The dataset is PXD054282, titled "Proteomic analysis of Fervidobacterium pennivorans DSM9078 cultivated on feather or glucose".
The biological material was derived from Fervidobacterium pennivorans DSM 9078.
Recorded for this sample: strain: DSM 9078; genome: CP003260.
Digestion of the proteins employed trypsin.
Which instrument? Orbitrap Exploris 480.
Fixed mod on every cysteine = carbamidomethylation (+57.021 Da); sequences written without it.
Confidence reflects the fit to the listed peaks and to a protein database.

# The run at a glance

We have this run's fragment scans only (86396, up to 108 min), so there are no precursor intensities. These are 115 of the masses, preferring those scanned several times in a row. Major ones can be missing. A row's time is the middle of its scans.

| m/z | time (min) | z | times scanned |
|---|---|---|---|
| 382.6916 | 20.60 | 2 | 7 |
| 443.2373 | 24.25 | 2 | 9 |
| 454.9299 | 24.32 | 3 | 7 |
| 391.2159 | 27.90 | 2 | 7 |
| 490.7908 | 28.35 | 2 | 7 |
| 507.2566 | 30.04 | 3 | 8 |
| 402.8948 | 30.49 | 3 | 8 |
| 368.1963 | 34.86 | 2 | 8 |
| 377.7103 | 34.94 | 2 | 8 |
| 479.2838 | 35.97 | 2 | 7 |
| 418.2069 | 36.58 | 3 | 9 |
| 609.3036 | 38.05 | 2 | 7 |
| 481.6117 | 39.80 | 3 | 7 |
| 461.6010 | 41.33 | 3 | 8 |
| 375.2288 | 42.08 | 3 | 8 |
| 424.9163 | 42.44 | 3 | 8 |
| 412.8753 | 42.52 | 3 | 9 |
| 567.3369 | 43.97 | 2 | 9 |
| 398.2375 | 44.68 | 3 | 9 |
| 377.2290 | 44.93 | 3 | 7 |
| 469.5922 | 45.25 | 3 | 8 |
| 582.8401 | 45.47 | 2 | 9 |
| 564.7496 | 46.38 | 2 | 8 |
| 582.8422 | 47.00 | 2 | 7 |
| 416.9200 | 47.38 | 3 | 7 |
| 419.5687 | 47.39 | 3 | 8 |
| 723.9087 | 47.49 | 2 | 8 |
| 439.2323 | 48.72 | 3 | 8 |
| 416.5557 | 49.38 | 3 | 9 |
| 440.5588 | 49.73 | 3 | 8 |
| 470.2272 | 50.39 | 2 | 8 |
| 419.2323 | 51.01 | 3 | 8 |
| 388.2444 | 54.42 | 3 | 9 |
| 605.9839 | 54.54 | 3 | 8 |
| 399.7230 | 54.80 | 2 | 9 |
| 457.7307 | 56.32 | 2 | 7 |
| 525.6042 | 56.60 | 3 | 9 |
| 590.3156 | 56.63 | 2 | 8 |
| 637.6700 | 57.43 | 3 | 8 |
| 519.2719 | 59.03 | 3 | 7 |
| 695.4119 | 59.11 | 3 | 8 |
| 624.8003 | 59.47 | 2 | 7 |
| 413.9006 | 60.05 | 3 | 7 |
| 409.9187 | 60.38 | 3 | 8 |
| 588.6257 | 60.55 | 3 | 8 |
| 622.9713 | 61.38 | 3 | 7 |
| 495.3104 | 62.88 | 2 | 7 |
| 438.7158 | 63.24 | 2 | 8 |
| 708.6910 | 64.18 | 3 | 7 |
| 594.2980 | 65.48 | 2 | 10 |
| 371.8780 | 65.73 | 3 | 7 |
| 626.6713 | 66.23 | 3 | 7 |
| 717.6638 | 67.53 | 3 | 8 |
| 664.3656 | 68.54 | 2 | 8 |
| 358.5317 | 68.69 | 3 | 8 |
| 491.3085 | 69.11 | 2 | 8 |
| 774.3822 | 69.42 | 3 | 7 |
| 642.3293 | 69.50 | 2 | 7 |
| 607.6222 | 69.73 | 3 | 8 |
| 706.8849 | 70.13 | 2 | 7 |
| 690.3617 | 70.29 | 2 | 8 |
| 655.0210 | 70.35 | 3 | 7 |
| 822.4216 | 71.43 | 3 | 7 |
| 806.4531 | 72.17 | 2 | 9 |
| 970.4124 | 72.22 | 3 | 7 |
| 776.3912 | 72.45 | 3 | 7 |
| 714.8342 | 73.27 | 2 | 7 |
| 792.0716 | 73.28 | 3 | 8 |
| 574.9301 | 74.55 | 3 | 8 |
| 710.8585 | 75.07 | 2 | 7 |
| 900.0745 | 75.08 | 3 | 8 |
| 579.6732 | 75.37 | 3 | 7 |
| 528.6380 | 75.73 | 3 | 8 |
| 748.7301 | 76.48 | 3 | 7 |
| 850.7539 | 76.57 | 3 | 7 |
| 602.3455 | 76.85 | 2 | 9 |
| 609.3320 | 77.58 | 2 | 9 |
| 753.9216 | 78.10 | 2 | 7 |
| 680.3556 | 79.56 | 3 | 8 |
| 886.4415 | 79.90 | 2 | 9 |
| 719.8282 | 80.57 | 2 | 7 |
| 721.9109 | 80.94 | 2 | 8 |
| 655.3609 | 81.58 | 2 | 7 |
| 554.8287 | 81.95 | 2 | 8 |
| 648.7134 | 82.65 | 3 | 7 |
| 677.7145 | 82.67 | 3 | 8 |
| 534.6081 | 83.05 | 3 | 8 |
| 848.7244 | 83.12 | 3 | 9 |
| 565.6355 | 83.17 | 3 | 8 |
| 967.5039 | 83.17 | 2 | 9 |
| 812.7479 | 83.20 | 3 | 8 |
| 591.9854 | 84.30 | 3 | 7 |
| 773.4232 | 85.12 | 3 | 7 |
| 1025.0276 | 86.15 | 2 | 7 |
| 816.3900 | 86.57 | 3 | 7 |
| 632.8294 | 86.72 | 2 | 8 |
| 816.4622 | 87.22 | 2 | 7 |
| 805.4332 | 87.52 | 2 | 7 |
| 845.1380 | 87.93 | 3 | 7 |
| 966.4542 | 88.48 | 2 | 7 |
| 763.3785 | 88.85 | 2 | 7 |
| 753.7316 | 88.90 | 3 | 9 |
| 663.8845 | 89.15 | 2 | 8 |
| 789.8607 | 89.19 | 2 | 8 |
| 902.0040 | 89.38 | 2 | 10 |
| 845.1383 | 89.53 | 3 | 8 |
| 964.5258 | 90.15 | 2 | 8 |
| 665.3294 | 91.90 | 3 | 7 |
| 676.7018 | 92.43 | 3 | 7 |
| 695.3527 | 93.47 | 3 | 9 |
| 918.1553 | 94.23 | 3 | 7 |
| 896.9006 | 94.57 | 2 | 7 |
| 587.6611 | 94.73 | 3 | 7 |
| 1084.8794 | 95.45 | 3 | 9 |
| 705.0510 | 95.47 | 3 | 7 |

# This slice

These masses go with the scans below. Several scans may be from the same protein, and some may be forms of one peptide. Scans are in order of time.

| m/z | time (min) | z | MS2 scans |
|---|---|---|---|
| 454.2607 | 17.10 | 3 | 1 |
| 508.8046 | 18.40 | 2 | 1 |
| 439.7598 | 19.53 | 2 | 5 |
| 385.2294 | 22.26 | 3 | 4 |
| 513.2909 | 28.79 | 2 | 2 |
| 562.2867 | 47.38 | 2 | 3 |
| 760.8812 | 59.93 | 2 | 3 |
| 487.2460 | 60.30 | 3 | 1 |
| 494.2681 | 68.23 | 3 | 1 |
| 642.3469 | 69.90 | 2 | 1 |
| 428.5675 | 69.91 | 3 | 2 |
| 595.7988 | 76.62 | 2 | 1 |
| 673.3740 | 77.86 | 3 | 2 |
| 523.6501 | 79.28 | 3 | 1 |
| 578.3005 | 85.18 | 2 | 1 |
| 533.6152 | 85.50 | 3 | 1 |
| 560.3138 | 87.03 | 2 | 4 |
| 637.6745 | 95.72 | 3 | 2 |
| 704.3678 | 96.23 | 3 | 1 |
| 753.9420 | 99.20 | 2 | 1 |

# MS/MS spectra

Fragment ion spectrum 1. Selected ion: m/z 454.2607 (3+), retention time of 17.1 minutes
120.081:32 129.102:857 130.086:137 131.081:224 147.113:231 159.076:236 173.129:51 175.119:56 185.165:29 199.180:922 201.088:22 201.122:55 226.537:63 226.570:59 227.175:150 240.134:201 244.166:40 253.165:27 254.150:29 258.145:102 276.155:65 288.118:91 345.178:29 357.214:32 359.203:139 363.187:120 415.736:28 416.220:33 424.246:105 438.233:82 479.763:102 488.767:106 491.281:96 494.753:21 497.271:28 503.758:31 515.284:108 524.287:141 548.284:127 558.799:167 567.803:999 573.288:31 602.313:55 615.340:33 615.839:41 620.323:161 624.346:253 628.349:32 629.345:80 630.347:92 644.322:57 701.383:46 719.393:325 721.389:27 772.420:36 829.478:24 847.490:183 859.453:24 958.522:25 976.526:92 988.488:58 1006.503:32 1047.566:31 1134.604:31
Fragment matches: 129.10: y1-H2O, 130.09: y1-NH3, 131.08: int. SA-CO, 147.11: y1, 159.08: int. SA, 173.13: int. IS-CO, 199.18: a2, 201.09: int. AE, 201.12: int. IS, 227.18: b2, 258.15: y2-H2O, 276.16: y2, 288.12: int. SAE, 345.18: y3-H2O, 357.21: int. EKV, 363.19: y3, 415.74: y7-NH3^2, 424.25: y7^2, 479.76: y8-H2O^2, 488.77: y8^2, 491.28: y4, 515.28: y9-H2O^2, 524.29: y9^2, 558.80: y10-H2O^2, 567.80: y10^2, 602.31: y5-H2O, 615.34: y11-H2O^2, 615.84: y11-H2O^2 isotope, 620.32: y5, 624.35: y11^2, 701.38: y6-H2O, 719.39: y6, 829.48: y7-H2O, 847.49: y7, 958.52: y8-H2O, 976.53: y8, 1047.57: y9, 1134.60: y10
Candidate: IISAEKVEKSEK [low] or ILSAEKVEKSEK [low]
Leucine and isoleucine cannot be told apart here.

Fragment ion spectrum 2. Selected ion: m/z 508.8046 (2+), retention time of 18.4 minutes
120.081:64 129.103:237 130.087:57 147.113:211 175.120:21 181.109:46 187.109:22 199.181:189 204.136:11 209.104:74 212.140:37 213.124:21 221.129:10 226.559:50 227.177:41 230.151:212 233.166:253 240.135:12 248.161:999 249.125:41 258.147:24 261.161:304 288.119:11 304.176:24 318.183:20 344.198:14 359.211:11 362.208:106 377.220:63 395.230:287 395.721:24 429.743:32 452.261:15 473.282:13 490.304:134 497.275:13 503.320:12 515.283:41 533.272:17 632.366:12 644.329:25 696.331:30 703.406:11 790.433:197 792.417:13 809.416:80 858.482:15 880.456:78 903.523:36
Fragment matches: 129.10: y1-H2O, 130.09: y1-NH3, 147.11: y1, 199.18: a2, 227.18: b2, 258.15: y2-H2O, 395.72: y7^2, 452.26: y8^2, 503.32: y4, 632.37: y5, 703.41: y6, 790.43: y7, 903.52: y8
Candidate: IISAEKVEK [low] or ILSAEKVEK [low]
Leucine and isoleucine cannot be told apart here.
Likely also present: HALYGEATR, 2+, precursor 509.26. Ions: 175.12: y1, 209.10: b2, 533.27: y5, 696.33: y6, 809.42: y7, 880.46: y8

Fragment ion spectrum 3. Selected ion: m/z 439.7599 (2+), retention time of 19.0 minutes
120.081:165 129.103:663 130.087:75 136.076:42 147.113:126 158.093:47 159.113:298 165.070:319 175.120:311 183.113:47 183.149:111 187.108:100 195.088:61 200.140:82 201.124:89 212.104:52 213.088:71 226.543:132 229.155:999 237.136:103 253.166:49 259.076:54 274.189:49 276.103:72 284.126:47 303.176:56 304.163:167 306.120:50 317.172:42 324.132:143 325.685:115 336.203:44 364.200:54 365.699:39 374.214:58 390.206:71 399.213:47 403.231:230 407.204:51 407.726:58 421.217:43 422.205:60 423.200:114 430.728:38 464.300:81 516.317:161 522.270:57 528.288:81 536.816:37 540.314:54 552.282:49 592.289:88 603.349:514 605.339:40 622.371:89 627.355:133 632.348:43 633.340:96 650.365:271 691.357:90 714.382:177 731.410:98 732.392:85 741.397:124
Fragment matches: 229.16: y2, 284.13: int. GEP, 306.12: int. HGE-H2O, 317.17: b6-NH3^2, 324.13: int. HGE, 325.69: b6^2, 336.20: int. VVH, 365.70: b7-NH3^2, 374.21: b7^2, 423.20: int. VHGE, 464.30: b4, 552.28: y5, 622.37: a6, 632.35: b6-H2O, 633.34: b6-NH3, 650.37: b6
Candidate: KVVHGEPL [fairly high]

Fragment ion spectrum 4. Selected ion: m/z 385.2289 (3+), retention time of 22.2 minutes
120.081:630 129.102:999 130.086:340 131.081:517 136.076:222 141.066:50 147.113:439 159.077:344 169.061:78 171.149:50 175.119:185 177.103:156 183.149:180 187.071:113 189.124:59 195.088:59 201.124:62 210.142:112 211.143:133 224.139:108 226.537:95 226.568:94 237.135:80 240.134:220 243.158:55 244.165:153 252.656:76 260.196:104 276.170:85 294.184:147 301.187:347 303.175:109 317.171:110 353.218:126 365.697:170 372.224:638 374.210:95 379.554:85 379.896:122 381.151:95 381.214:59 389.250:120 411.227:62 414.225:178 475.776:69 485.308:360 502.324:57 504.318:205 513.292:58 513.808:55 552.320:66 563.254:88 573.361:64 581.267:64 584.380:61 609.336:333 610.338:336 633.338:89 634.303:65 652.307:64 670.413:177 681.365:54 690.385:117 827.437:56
Compared with scan 3, this peptide measures about 275.16 Da heavier. Recurring here: scan 3's b7^2. Shifted by that mass: scan 3's y2 to 504.32 (y4 here), y5 to 827.44 (y7 here).
Fragment matches: 120.08: imm. F, 129.10: y1-H2O, 130.09: y1-NH3, 147.11: y1, 211.14: b2-NH3, 224.14: b4-NH3^2, 276.17: y2-H2O, 294.18: y2, 317.17: b6-NH3^2, 365.70: b7-NH3^2, 374.21: b7^2, 379.55: parent-NH3^3, 414.23: y7^2, 504.32: y4, 513.29: y9^2, 633.34: b6-NH3, 690.39: y6, 827.44: y7
Candidate: KVVHGEPLFK [high]
Likely also present: EGVIAGPK, 2+, precursor 385.72. Ions: 187.07: b2, 244.17: y2, 301.19: y3, 372.22: y4, 485.31: y5, 584.38: y6

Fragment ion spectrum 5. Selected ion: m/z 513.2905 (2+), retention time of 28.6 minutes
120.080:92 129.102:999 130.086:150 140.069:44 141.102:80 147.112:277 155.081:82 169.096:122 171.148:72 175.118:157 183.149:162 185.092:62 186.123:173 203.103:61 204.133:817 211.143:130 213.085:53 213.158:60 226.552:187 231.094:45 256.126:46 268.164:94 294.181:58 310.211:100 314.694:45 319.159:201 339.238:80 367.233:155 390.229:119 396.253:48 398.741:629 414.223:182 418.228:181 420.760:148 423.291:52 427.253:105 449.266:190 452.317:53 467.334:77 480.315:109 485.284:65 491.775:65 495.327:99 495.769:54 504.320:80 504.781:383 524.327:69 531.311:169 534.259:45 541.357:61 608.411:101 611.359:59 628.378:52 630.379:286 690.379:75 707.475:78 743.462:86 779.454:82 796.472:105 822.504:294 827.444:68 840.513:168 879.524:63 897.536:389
Against scan 4, the neutral mass is about 128.10 Da lighter. Recurring here: that scan's y1, y2, y4, y6, y7 and y7^2.
Fragment matches: 120.08: imm. F, 129.10: y1-H2O, 130.09: y1-NH3, 147.11: y1, 171.15: a2, 294.18: y2, 414.22: y7^2, 504.32: y4, 504.78: parent-NH3^2, 690.38: y6, 827.44: y7
Candidate: VVHGEPLFK [high]
Likely also present: KGPIVIVDGK, 2+, precursor 513.32. Ions: 186.12: b2, 204.13: y2, 319.16: y3, 418.23: y4, 495.33: b5, 531.31: y5, 608.41: b6, 630.38: y6, 707.48: b7, 743.46: y7, 822.50: b8, 840.51: y8, 879.52: b9, 897.54: y9

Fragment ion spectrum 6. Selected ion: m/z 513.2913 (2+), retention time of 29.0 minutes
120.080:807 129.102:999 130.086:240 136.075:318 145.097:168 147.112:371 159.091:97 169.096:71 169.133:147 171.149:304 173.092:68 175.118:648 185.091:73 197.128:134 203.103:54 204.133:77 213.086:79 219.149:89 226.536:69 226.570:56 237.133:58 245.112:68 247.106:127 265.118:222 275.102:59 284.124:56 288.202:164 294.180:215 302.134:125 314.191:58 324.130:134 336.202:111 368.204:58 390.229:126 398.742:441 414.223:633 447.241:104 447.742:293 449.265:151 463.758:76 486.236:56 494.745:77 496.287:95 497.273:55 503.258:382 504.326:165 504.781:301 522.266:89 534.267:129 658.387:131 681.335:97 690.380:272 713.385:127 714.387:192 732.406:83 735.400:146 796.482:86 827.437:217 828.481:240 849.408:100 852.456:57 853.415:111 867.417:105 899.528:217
The same precursor as scan 5 and at about the same time. Recurring here: scan 5's y1, y2, y6, y7 and y7^2.
Fragment matches: 120.08: imm. F, 129.10: y1-H2O, 130.09: y1-NH3, 147.11: y1, 171.15: a2, 284.12: int. GEP, 294.18: y2, 324.13: int. HGE, 336.20: b3, 414.22: y7^2, 463.76: y8^2, 504.78: parent-NH3^2, 522.27: b5, 690.38: y6, 714.39: b7-H2O, 732.41: b7, 827.44: y7
Candidate: VVHGEPLFK [high]

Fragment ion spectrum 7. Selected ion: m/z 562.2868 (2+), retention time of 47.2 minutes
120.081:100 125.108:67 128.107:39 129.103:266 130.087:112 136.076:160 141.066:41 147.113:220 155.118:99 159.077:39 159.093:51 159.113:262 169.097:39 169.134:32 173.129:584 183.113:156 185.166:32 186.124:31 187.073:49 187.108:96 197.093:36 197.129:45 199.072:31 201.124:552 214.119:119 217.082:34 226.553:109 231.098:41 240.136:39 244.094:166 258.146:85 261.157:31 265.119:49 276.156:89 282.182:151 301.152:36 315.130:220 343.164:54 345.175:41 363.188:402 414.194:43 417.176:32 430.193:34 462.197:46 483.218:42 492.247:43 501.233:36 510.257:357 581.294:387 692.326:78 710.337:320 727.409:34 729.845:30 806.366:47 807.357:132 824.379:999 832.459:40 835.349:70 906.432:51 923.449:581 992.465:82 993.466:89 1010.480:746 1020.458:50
Fragment matches: 120.08: imm. F, 129.10: y1-H2O, 130.09: y1-NH3, 147.11: y1, 159.11: int. SV-CO, 169.10: int. SV-H2O, 173.13: a2, 183.11: b2-H2O, 186.12: int. VN-CO, 187.11: int. SV, 199.07: int. SE-H2O, 201.12: b2, 214.12: int. VN, 217.08: int. SE, 244.09: int. NE, 258.15: y2-H2O, 276.16: y2, 282.18: b3-H2O, 301.15: int. SVN, 315.13: int. NEA, 343.16: int. VNE, 345.18: y3-H2O, 363.19: y3, 430.19: int. SVNE, 462.20: int. NEAF, 492.25: y4-H2O, 510.26: y4, 581.29: y5, 692.33: y6-H2O, 710.34: y6, 806.37: y7-H2O, 807.36: y7-NH3, 824.38: y7, 923.45: y8, 992.47: y9-H2O, 993.47: y9-H2O isotope, 1010.48: y9
Candidate: LSVNEAFSEK [high]

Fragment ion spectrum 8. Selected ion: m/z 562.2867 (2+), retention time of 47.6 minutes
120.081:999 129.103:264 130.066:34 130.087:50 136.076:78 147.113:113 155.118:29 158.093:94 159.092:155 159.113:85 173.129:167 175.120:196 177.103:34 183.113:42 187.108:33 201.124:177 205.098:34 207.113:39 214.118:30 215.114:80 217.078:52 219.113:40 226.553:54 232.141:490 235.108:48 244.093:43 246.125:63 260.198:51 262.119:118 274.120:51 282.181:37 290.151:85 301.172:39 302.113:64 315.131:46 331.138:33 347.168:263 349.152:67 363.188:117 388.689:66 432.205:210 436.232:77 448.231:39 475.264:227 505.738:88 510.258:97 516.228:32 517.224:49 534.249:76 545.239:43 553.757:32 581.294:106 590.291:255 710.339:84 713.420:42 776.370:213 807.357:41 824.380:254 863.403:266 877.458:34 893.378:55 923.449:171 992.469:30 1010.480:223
The same precursor as scan 7 and at about the same time. The peaks in common include that scan's y1, y3, y4, y5, y6, y7, y8 and y9.
Fragment matches: 120.08: imm. F, 129.10: y1-H2O, 130.09: y1-NH3, 147.11: y1, 173.13: a2, 183.11: b2-H2O, 201.12: b2, 282.18: b3-H2O, 315.13: int. NEA, 363.19: y3, 510.26: y4, 581.29: y5, 710.34: y6, 807.36: y7-NH3, 824.38: y7, 923.45: y8, 992.47: y9-H2O, 1010.48: y9
Candidate: LSVNEAFSEK [high]

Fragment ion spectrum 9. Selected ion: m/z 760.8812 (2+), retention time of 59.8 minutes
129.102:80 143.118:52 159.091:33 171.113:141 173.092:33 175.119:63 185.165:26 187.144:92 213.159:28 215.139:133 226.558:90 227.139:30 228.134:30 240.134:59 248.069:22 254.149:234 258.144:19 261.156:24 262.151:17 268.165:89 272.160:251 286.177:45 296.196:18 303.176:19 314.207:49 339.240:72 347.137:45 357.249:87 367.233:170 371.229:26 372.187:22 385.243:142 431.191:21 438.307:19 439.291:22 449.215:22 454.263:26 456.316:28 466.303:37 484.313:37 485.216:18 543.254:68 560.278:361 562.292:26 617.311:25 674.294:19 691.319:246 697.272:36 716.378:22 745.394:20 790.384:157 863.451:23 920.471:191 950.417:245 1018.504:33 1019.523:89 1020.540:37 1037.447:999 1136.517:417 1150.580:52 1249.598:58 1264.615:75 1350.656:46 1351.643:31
Fragment matches: 143.12: a2, 171.11: b2, 173.09: int. AT, 175.12: y1, 185.17: int. LV-CO, 187.14: int. TL-CO, 213.16: int. LV, 215.14: int. TL, 248.07: int. SC, 254.15: b3-H2O, 262.15: y2, 268.17: int. ATL-H2O, 272.16: b3, 286.18: int. ATL, 296.20: int. TLV-H2O, 314.21: int. TLV, 347.14: int. VSC, 357.25: a4, 367.23: b4-H2O, 385.24: b4, 456.32: a5, 466.30: b5-H2O, 484.31: b5, 543.25: y5-NH3, 560.28: y5, 674.29: y6-NH3, 691.32: y6, 790.38: y7, 950.42: y8, 1037.45: y9, 1136.52: y10, 1249.60: y11, 1350.66: y12
Candidate: VATLVSCVMPNSSR [high]

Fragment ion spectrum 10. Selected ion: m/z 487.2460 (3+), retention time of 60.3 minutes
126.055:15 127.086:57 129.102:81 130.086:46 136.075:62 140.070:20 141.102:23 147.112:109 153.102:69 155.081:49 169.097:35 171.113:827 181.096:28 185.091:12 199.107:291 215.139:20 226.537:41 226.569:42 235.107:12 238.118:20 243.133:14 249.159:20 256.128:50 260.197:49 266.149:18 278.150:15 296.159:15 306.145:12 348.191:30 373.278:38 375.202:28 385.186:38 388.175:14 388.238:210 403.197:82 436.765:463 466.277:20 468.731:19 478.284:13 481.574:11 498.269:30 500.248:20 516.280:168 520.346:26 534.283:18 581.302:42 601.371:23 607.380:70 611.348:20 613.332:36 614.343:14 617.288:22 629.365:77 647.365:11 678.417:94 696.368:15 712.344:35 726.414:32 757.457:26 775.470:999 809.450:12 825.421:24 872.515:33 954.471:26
Fragment matches: 136.08: imm. Y, 466.28: y3, 468.73: y7-H2O^2, 481.57: parent-NH3^3, 534.28: y8^2, 581.30: y4, 617.29: b5-H2O, 712.34: y5, 825.42: y6, 954.47: y7
Candidate: QTYIELMDKYR [fairly high]
Likely also present: TPPASFLLK, 2+, precursor 487.29. Ions: 147.11: y1, 199.11: b2, 260.20: y2, 296.16: b3, 373.28: y3, 520.35: y4, 607.38: y5, 678.42: y6, 775.47: y7

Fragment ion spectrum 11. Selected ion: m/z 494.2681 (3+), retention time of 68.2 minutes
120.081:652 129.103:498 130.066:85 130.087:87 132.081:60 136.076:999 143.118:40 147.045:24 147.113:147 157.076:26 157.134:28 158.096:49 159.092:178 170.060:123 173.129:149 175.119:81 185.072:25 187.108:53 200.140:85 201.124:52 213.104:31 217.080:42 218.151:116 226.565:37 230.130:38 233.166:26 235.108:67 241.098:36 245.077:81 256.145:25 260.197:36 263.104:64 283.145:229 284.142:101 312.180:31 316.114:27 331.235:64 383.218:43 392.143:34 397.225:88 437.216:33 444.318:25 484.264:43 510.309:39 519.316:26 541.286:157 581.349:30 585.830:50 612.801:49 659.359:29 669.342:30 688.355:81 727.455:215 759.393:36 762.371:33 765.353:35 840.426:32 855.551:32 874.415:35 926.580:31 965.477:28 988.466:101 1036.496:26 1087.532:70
Fragment matches: 120.08: imm. F, 129.10: y1-H2O, 130.09: y1-NH3, 136.08: imm. Y, 147.11: y1, 159.09: imm. W, 200.14: y2-H2O, 201.12: y2-NH3, 217.08: int. DE-CO, 218.15: y2, 235.11: int. FD-CO, 245.08: int. DE, 256.15: int. PW-CO, 263.10: int. FD, 283.15: a2, 284.14: int. PW, 316.11: int. DEA, 331.24: y3, 392.14: int. FDE, 397.23: int. PWI, 444.32: y4, 510.31: int. PWIL, 519.32: y9-H2O^2, 581.35: int. PWILA, 585.83: y10^2, 659.36: y11^2, 727.46: y6, 855.55: y7, 926.58: y8
Candidate: YFDEAKPWILAK [high]

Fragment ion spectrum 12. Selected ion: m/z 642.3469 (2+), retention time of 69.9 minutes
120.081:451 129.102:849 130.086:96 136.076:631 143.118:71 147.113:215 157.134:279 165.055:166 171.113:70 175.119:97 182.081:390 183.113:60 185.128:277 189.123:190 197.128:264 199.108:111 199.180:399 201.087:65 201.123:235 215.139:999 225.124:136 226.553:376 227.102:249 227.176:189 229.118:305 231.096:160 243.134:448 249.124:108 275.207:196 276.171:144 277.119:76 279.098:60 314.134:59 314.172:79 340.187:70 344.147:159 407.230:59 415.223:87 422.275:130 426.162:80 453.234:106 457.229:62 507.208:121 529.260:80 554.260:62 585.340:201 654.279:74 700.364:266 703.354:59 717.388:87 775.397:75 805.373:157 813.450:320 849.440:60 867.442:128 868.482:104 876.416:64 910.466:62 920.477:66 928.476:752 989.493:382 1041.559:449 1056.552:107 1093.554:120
Fragment matches: 120.08: imm. F, 129.10: y1-H2O, 130.09: y1-NH3, 136.08: imm. Y, 147.11: y1, 199.18: int. LI-CO, 201.12: int. ID-CO, 215.14: a2, 225.12: b2-H2O, 227.18: int. LI, 229.12: int. ID, 243.13: b2, 275.21: y2, 276.17: int. FK, 279.10: int. DY, 344.15: int. DID, 407.23: y6^2, 422.28: y3, 453.23: b4-H2O, 457.23: int. IDID, 507.21: int. DIDY, 554.26: int. DYFK, 585.34: y4, 700.36: y5, 813.45: y6, 910.47: y7-H2O, 928.48: y7, 1041.56: y8
Candidate: ELIDIDYFKK [high]

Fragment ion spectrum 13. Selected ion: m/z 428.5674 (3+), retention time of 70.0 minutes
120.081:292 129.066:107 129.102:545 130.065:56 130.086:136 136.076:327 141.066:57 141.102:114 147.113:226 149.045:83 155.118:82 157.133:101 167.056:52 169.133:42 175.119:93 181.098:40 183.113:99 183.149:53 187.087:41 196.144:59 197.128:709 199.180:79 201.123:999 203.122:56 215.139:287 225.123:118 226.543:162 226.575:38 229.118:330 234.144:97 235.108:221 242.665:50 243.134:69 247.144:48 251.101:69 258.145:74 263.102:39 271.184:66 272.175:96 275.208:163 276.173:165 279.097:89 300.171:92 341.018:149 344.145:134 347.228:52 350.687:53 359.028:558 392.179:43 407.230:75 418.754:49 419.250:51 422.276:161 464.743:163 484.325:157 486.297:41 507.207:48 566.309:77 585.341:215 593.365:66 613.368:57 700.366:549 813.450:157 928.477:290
The same neutral mass as scan 12, at another charge and at about the same time. The peaks in common include that scan's y1, y2, y3, y4, y5, y6, y6^2 and y7.
Fragment matches: 120.08: imm. F, 129.10: y1-H2O, 130.09: y1-NH3, 136.08: imm. Y, 147.11: y1, 215.14: a2, 225.12: b2-H2O, 243.13: b2, 275.21: y2, 344.15: int. DID, 350.69: y5^2, 392.18: int. IDY, 407.23: y6^2, 422.28: y3, 464.74: y7^2, 507.21: int. DIDY, 585.34: y4, 700.37: y5, 813.45: y6, 928.48: y7
Candidate: ELIDIDYFKK [high]

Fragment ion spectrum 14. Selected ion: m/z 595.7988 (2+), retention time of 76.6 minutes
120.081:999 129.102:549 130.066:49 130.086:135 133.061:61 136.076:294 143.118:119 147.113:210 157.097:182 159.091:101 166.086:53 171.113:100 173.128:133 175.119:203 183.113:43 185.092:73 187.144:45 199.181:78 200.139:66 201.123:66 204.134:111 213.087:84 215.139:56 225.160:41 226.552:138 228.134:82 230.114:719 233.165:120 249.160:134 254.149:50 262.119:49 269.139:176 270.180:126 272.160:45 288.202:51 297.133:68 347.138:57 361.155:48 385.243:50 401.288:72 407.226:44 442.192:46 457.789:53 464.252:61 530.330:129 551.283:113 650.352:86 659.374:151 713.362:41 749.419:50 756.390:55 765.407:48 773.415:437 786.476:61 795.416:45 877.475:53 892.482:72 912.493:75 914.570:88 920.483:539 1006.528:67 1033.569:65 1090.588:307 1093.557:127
Against scan 9, this peptide measures about 330.16 Da lighter. Recurring here: that scan's b2, b3 and b4. Shifted by that mass: that scan's y5 to 230.11 (y2 here), y6 to 361.16 (y3 here).
Fragment matches: 133.06: y1, 143.12: a2, 171.11: b2, 213.09: y2-NH3, 230.11: y2, 254.15: b3-H2O, 272.16: b3, 361.16: y3, 385.24: b4, 713.36: b7-H2O
Candidate: VATLVSCVMPN [high]

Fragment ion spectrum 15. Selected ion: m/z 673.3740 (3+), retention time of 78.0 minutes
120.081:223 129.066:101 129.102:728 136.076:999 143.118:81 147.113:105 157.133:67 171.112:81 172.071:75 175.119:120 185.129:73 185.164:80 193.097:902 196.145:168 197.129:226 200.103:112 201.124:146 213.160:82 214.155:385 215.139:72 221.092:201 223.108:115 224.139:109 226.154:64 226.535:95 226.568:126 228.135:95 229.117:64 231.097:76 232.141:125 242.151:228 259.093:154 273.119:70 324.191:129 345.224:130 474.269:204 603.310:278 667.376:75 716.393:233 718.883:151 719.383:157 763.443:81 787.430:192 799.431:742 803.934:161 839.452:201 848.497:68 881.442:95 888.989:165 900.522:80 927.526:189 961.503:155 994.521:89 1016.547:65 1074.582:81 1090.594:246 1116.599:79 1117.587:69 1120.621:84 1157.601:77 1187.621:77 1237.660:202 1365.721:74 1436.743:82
Fragment matches: 120.08: imm. F, 129.07: int. AG, 136.08: imm. Y, 143.12: int. VA-CO, 157.13: int. IA-CO, 171.11: int. VA, 175.12: y1, 185.13: int. IA, 185.16: int. IV-CO, 200.10: int. AQ, 213.16: int. IV, 214.16: a2, 224.14: b2-H2O, 226.15: int. KP, 228.14: int. VAG, 231.10: int. EE-CO, 232.14: y2, 242.15: b2, 259.09: int. EE, 324.19: b3-NH3, 667.38: parent-H2O^3, 718.88: y12^2, 719.38: y12^2 isotope, 763.44: b8-H2O, 799.43: y7, 803.93: y14^2, 839.45: y15^2, 888.99: y16^2, 927.53: y8, 1090.59: y9, 1237.66: y10, 1365.72: y11, 1436.74: y12
Candidate: QIVAGIAQFYKPEELVGR [high]

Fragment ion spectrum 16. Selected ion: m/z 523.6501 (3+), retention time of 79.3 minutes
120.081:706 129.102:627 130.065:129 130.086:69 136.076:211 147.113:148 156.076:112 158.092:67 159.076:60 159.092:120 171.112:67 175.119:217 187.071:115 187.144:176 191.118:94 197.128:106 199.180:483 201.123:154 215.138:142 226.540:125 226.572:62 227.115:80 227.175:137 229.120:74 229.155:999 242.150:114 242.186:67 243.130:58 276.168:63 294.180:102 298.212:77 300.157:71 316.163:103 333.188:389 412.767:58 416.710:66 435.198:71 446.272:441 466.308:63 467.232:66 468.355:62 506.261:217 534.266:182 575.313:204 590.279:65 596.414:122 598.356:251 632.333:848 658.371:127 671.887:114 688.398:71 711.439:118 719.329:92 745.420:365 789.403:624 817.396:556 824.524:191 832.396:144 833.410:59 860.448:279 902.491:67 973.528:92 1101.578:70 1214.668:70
Fragment matches: 158.09: y1-NH3, 175.12: y1, 199.18: a2, 227.18: b2, 276.17: y2, 300.16: int. LGE, 316.16: y3-NH3, 333.19: y3, 412.77: b7^2, 446.27: y4, 468.36: b4, 575.31: y5, 596.41: b5, 632.33: y6, 671.89: y12^2, 745.42: y7, 824.52: b7, 860.45: y8, 973.53: y9, 1101.58: y10, 1214.67: y11
Candidate: LIKLQIDLGELGTR [high]

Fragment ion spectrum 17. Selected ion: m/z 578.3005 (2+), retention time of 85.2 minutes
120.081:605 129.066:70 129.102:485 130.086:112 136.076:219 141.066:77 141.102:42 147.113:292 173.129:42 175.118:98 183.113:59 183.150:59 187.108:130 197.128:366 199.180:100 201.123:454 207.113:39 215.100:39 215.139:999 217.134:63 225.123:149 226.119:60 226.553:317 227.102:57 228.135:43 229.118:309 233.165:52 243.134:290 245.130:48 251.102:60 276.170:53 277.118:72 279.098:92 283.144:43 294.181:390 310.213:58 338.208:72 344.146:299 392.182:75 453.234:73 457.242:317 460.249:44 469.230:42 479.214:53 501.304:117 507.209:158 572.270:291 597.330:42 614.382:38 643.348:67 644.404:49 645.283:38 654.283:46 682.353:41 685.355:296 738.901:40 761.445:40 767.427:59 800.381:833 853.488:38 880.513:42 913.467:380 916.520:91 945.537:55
Compared with scan 12, the neutral mass is about 128.09 Da lighter. The peaks in common include scan 12's b2 and y1. Moved by the same mass: that scan's y3 to 294.18 (y2 here), y4 to 457.24 (y3 here), y5 to 572.27 (y4 here), y6 to 685.36 (y5 here), y7 to 800.38 (y6 here).
Fragment matches: 120.08: imm. F, 129.10: y1-H2O, 130.09: y1-NH3, 136.08: imm. Y, 147.11: y1, 201.12: int. ID-CO, 215.14: a2, 225.12: b2-H2O, 229.12: int. ID, 243.13: b2, 251.10: int. DY-CO, 276.17: y2-H2O, 279.10: int. DY, 294.18: y2, 338.21: b3-H2O, 344.15: int. DID, 392.18: y6-NH3^2, 453.23: b4-H2O, 457.24: y3, 507.21: int. DIDY, 572.27: y4, 685.36: y5, 800.38: y6, 913.47: y7
Candidate: ELIDIDYFK [high]

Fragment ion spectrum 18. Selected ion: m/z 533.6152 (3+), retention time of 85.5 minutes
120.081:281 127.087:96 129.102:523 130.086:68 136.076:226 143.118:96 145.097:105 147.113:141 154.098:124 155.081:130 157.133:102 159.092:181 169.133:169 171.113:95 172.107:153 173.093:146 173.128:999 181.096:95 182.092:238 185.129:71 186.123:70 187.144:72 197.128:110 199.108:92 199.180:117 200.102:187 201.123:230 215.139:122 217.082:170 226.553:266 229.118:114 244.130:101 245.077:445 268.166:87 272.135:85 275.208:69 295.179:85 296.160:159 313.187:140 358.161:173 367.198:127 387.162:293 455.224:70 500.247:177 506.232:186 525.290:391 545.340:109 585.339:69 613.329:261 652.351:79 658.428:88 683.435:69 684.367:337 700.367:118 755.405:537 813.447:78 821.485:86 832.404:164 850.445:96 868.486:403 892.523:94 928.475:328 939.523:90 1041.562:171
Relative to scan 13, this peptide measures about 315.14 Da heavier. Shared peaks include that scan's y1, y2, y4, y5, y6 and y7.
Fragment matches: 120.08: imm. F, 129.10: y1-H2O, 130.09: y1-NH3, 136.08: imm. Y, 147.11: y1, 173.13: a2, 201.12: b2, 275.21: y2, 358.16: int. LDE, 585.34: y4, 700.37: y5, 813.45: y6, 928.48: y7, 1041.56: y8
Candidate: SLDELIDIDYFKK [high]

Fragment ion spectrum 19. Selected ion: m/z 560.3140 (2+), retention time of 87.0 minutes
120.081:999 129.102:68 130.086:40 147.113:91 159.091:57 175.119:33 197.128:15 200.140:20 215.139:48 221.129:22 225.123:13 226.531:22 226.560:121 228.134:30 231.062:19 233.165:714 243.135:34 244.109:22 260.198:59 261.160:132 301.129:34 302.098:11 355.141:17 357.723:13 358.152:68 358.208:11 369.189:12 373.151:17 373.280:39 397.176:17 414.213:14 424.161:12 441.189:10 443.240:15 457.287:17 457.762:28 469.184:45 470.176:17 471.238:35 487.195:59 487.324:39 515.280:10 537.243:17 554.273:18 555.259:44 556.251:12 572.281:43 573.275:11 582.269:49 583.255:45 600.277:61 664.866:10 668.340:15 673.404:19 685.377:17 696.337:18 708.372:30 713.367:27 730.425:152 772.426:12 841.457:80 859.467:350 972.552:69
Fragment matches: 120.08: imm. F, 129.10: y1-H2O, 130.09: y1-NH3, 147.11: y1, 159.09: imm. W, 200.14: int. NI-CO, 215.14: int. LE-CO, 225.12: int. LE-H2O, 228.13: int. NI, 233.17: a2, 243.14: int. LE, 244.11: int. GW, 260.20: y2, 261.16: b2, 301.13: int. WN, 355.14: int. EGW-H2O, 358.15: int. GWN, 373.15: int. EGW, 373.28: y3, 414.21: int. WNI, 471.24: int. GWNI, 487.20: int. EGWN, 487.32: y4, 673.40: y5, 730.43: y6, 841.46: y7-H2O, 859.47: y7, 972.55: y8
Candidate: FLEGWNILK [high]

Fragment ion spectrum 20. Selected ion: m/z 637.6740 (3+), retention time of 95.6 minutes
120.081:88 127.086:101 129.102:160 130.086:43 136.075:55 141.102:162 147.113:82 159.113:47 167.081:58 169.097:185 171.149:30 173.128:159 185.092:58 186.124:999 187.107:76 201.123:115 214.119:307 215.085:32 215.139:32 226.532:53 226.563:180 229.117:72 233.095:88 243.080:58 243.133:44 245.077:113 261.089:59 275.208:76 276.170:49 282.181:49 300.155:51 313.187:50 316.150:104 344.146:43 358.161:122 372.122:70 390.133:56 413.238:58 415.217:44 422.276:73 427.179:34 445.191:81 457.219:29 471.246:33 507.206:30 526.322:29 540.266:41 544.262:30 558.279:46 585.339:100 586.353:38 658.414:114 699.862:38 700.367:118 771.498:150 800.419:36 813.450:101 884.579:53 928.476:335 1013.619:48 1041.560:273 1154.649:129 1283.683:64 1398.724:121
Against scan 18, the neutral mass is about 312.18 Da heavier. Recurring here: that scan's y1, y2, y4, y5, y6, y7 and y8.
Fragment matches: 120.08: imm. F, 129.10: y1-H2O, 130.09: y1-NH3, 136.08: imm. Y, 147.11: y1, 159.11: int. VS-CO, 169.10: int. VS-H2O, 173.13: int. SL-CO, 186.12: a2, 187.11: int. VS, 201.12: int. SL, 214.12: b2, 215.14: int. EL-CO, 229.12: int. LD, 243.13: int. EL, 245.08: int. DE, 275.21: y2, 276.17: int. FK, 313.19: b3, 316.15: int. SLD, 344.15: int. DID, 358.16: int. LDE, 415.22: int. VSLD, 422.28: y3, 445.19: int. SLDE, 471.25: int. LDEL, 507.21: int. DIDY, 585.34: y4, 699.86: y11^2, 700.37: y5, 813.45: y6, 928.48: y7, 1041.56: y8, 1154.65: y9, 1283.68: y10, 1398.72: y11
Candidate: NVVSLDELIDIDYFKK [high]

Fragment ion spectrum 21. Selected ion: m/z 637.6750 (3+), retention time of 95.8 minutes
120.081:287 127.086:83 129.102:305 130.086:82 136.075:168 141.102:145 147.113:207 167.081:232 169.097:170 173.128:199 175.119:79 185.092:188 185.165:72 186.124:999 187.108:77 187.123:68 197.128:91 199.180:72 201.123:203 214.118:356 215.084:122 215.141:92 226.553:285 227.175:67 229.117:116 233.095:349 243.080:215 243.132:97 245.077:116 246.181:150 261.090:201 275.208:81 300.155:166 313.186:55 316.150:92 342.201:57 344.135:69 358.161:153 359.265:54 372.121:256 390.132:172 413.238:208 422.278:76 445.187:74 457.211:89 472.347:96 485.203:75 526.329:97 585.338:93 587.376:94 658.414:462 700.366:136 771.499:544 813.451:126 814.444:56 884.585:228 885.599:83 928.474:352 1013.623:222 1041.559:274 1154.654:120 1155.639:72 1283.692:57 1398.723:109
Same precursor as scan 20 and at about the same time. Recurring here: that scan's y4, y5, y6, y7, y8, y9, y10 and y11.
Fragment matches: 120.08: imm. F, 129.10: y1-H2O, 130.09: y1-NH3, 136.08: imm. Y, 147.11: y1, 186.12: a2, 214.12: b2, 275.21: y2, 313.19: b3, 316.15: int. SLD, 342.20: int. LID, 358.16: int. LDE, 422.28: y3, 585.34: y4, 700.37: y5, 813.45: y6, 928.47: y7, 1041.56: y8, 1154.65: y9, 1283.69: y10, 1398.72: y11
Candidate: NVVSLDELIDIDYFKK [high]

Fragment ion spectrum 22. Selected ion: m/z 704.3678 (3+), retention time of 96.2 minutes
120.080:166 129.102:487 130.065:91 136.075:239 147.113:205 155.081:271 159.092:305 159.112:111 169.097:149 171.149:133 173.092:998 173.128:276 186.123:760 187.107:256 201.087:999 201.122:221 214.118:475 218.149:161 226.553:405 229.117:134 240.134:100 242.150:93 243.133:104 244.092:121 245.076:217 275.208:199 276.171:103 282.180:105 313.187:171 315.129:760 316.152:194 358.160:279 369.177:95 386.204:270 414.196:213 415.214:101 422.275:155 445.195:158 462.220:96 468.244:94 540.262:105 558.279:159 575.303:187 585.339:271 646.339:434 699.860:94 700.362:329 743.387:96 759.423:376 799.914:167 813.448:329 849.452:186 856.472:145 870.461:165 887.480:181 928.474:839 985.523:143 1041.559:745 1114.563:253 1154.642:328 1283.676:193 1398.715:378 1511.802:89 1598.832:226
Against scan 21, this peptide measures about 200.08 Da heavier. The peaks in common include scan 21's y4, y5, y6, y7, y8, y9, y10 and y11. Moved by the same mass: scan 21's b2 to 414.20 (b4 here).
Fragment matches: 120.08: imm. F, 129.10: y1-H2O, 136.08: imm. Y, 147.11: y1, 159.11: int. VS-CO, 169.10: int. VS-H2O, 173.09: a2, 173.13: int. SL-CO, 186.12: int. NV-CO, 187.11: int. VS, 201.09: b2, 201.12: int. SL, 214.12: int. NV, 229.12: int. LD, 243.13: int. EL, 244.09: int. EN, 245.08: int. DE, 275.21: y2, 276.17: int. FK, 313.19: int. NVV, 315.13: b3, 316.15: int. SLD, 358.16: int. LDE, 386.20: a4, 414.20: b4, 422.28: y3, 445.20: int. SLDE, 585.34: y4, 699.86: y11^2, 700.36: y5, 799.91: y13^2, 813.45: y6, 849.45: y14^2, 928.47: y7, 1041.56: y8, 1154.64: y9, 1283.68: y10, 1398.72: y11, 1511.80: y12, 1598.83: y13
Candidate: AENVVSLDELIDIDYFKK [high]

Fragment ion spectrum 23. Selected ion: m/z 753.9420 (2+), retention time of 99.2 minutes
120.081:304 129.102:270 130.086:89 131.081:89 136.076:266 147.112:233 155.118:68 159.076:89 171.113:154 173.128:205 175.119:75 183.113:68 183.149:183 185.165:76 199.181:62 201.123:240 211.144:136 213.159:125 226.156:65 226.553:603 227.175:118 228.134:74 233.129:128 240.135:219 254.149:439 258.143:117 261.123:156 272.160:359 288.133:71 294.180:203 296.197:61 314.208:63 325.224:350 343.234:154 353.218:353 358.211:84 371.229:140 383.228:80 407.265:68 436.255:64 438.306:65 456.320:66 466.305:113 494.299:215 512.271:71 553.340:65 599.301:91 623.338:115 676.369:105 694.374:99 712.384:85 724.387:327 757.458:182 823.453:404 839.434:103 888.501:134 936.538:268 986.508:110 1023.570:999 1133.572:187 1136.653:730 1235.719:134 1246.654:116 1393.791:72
Fragment matches: 120.08: imm. F, 129.10: y1-H2O, 130.09: y1-NH3, 131.08: int. GT-CO, 147.11: y1, 159.08: int. GT, 171.11: b2, 173.13: int. TV-CO, 183.11: int. TV-H2O, 185.17: int. VL-CO, 201.12: int. TV, 213.16: int. VL, 240.14: int. GTV-H2O, 254.15: b3-H2O, 258.14: int. GTV, 272.16: b3, 294.18: y2, 296.20: int. TVL-H2O, 314.21: int. TVL, 343.23: a4, 353.22: b4-H2O, 371.23: b4, 407.27: y3, 466.31: b5-H2O, 494.30: y4, 623.34: y5, 724.39: y6, 823.45: y7, 936.54: y8, 1023.57: y9, 1136.65: y10, 1235.72: y11, 1393.79: y13
Candidate: LGTVLSLVTESIFK [high]

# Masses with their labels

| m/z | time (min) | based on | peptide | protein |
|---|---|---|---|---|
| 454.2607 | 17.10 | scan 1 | IISAEKVEKSEK (I or L uncertain) | metG |
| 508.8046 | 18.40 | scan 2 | IISAEKVEK (I or L uncertain) | metG |
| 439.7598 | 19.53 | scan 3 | KVVHGEPL | metG |
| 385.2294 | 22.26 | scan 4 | KVVHGEPLFK | metG |
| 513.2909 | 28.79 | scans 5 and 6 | VVHGEPLFK | metG |
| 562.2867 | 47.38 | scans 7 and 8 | LSVNEAFSEK | metG |
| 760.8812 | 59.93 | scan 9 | VATLVSCVMPNSSR | metG |
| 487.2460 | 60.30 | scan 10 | QTYIELMDKYR | metG |
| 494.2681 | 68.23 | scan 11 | YFDEAKPWILAK | metG |
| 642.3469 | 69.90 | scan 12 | ELIDIDYFKK | metG |
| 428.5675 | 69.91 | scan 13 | ELIDIDYFKK | metG |
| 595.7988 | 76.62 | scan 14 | VATLVSCVMPN | metG |
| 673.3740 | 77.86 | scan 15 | QIVAGIAQFYKPEELVGR | metG |
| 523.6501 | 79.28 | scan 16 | LIKLQIDLGELGTR | metG |
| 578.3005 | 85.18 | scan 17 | ELIDIDYFK | metG |
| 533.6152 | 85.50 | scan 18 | SLDELIDIDYFKK | metG |
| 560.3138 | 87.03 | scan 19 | FLEGWNILK | metG |
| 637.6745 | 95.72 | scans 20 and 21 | NVVSLDELIDIDYFKK | metG |
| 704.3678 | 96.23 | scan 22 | AENVVSLDELIDIDYFKK | metG |
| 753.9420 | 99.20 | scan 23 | LGTVLSLVTESIFK | metG |

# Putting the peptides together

- Scans 1, 2, 3, 4, 5, 6, 7, 8, 9, 10, 11, 12, 13, 14, 15, 16, 17, 18, 19, 20, 21, 22 and 23: 19 peptides of Methionine--tRNA ligase (metG, H9UC66). These scans cover residues 396-406, 424-435, 442-469, 475-493, 496-505, 538-555 and 563-606 of its 653 residues.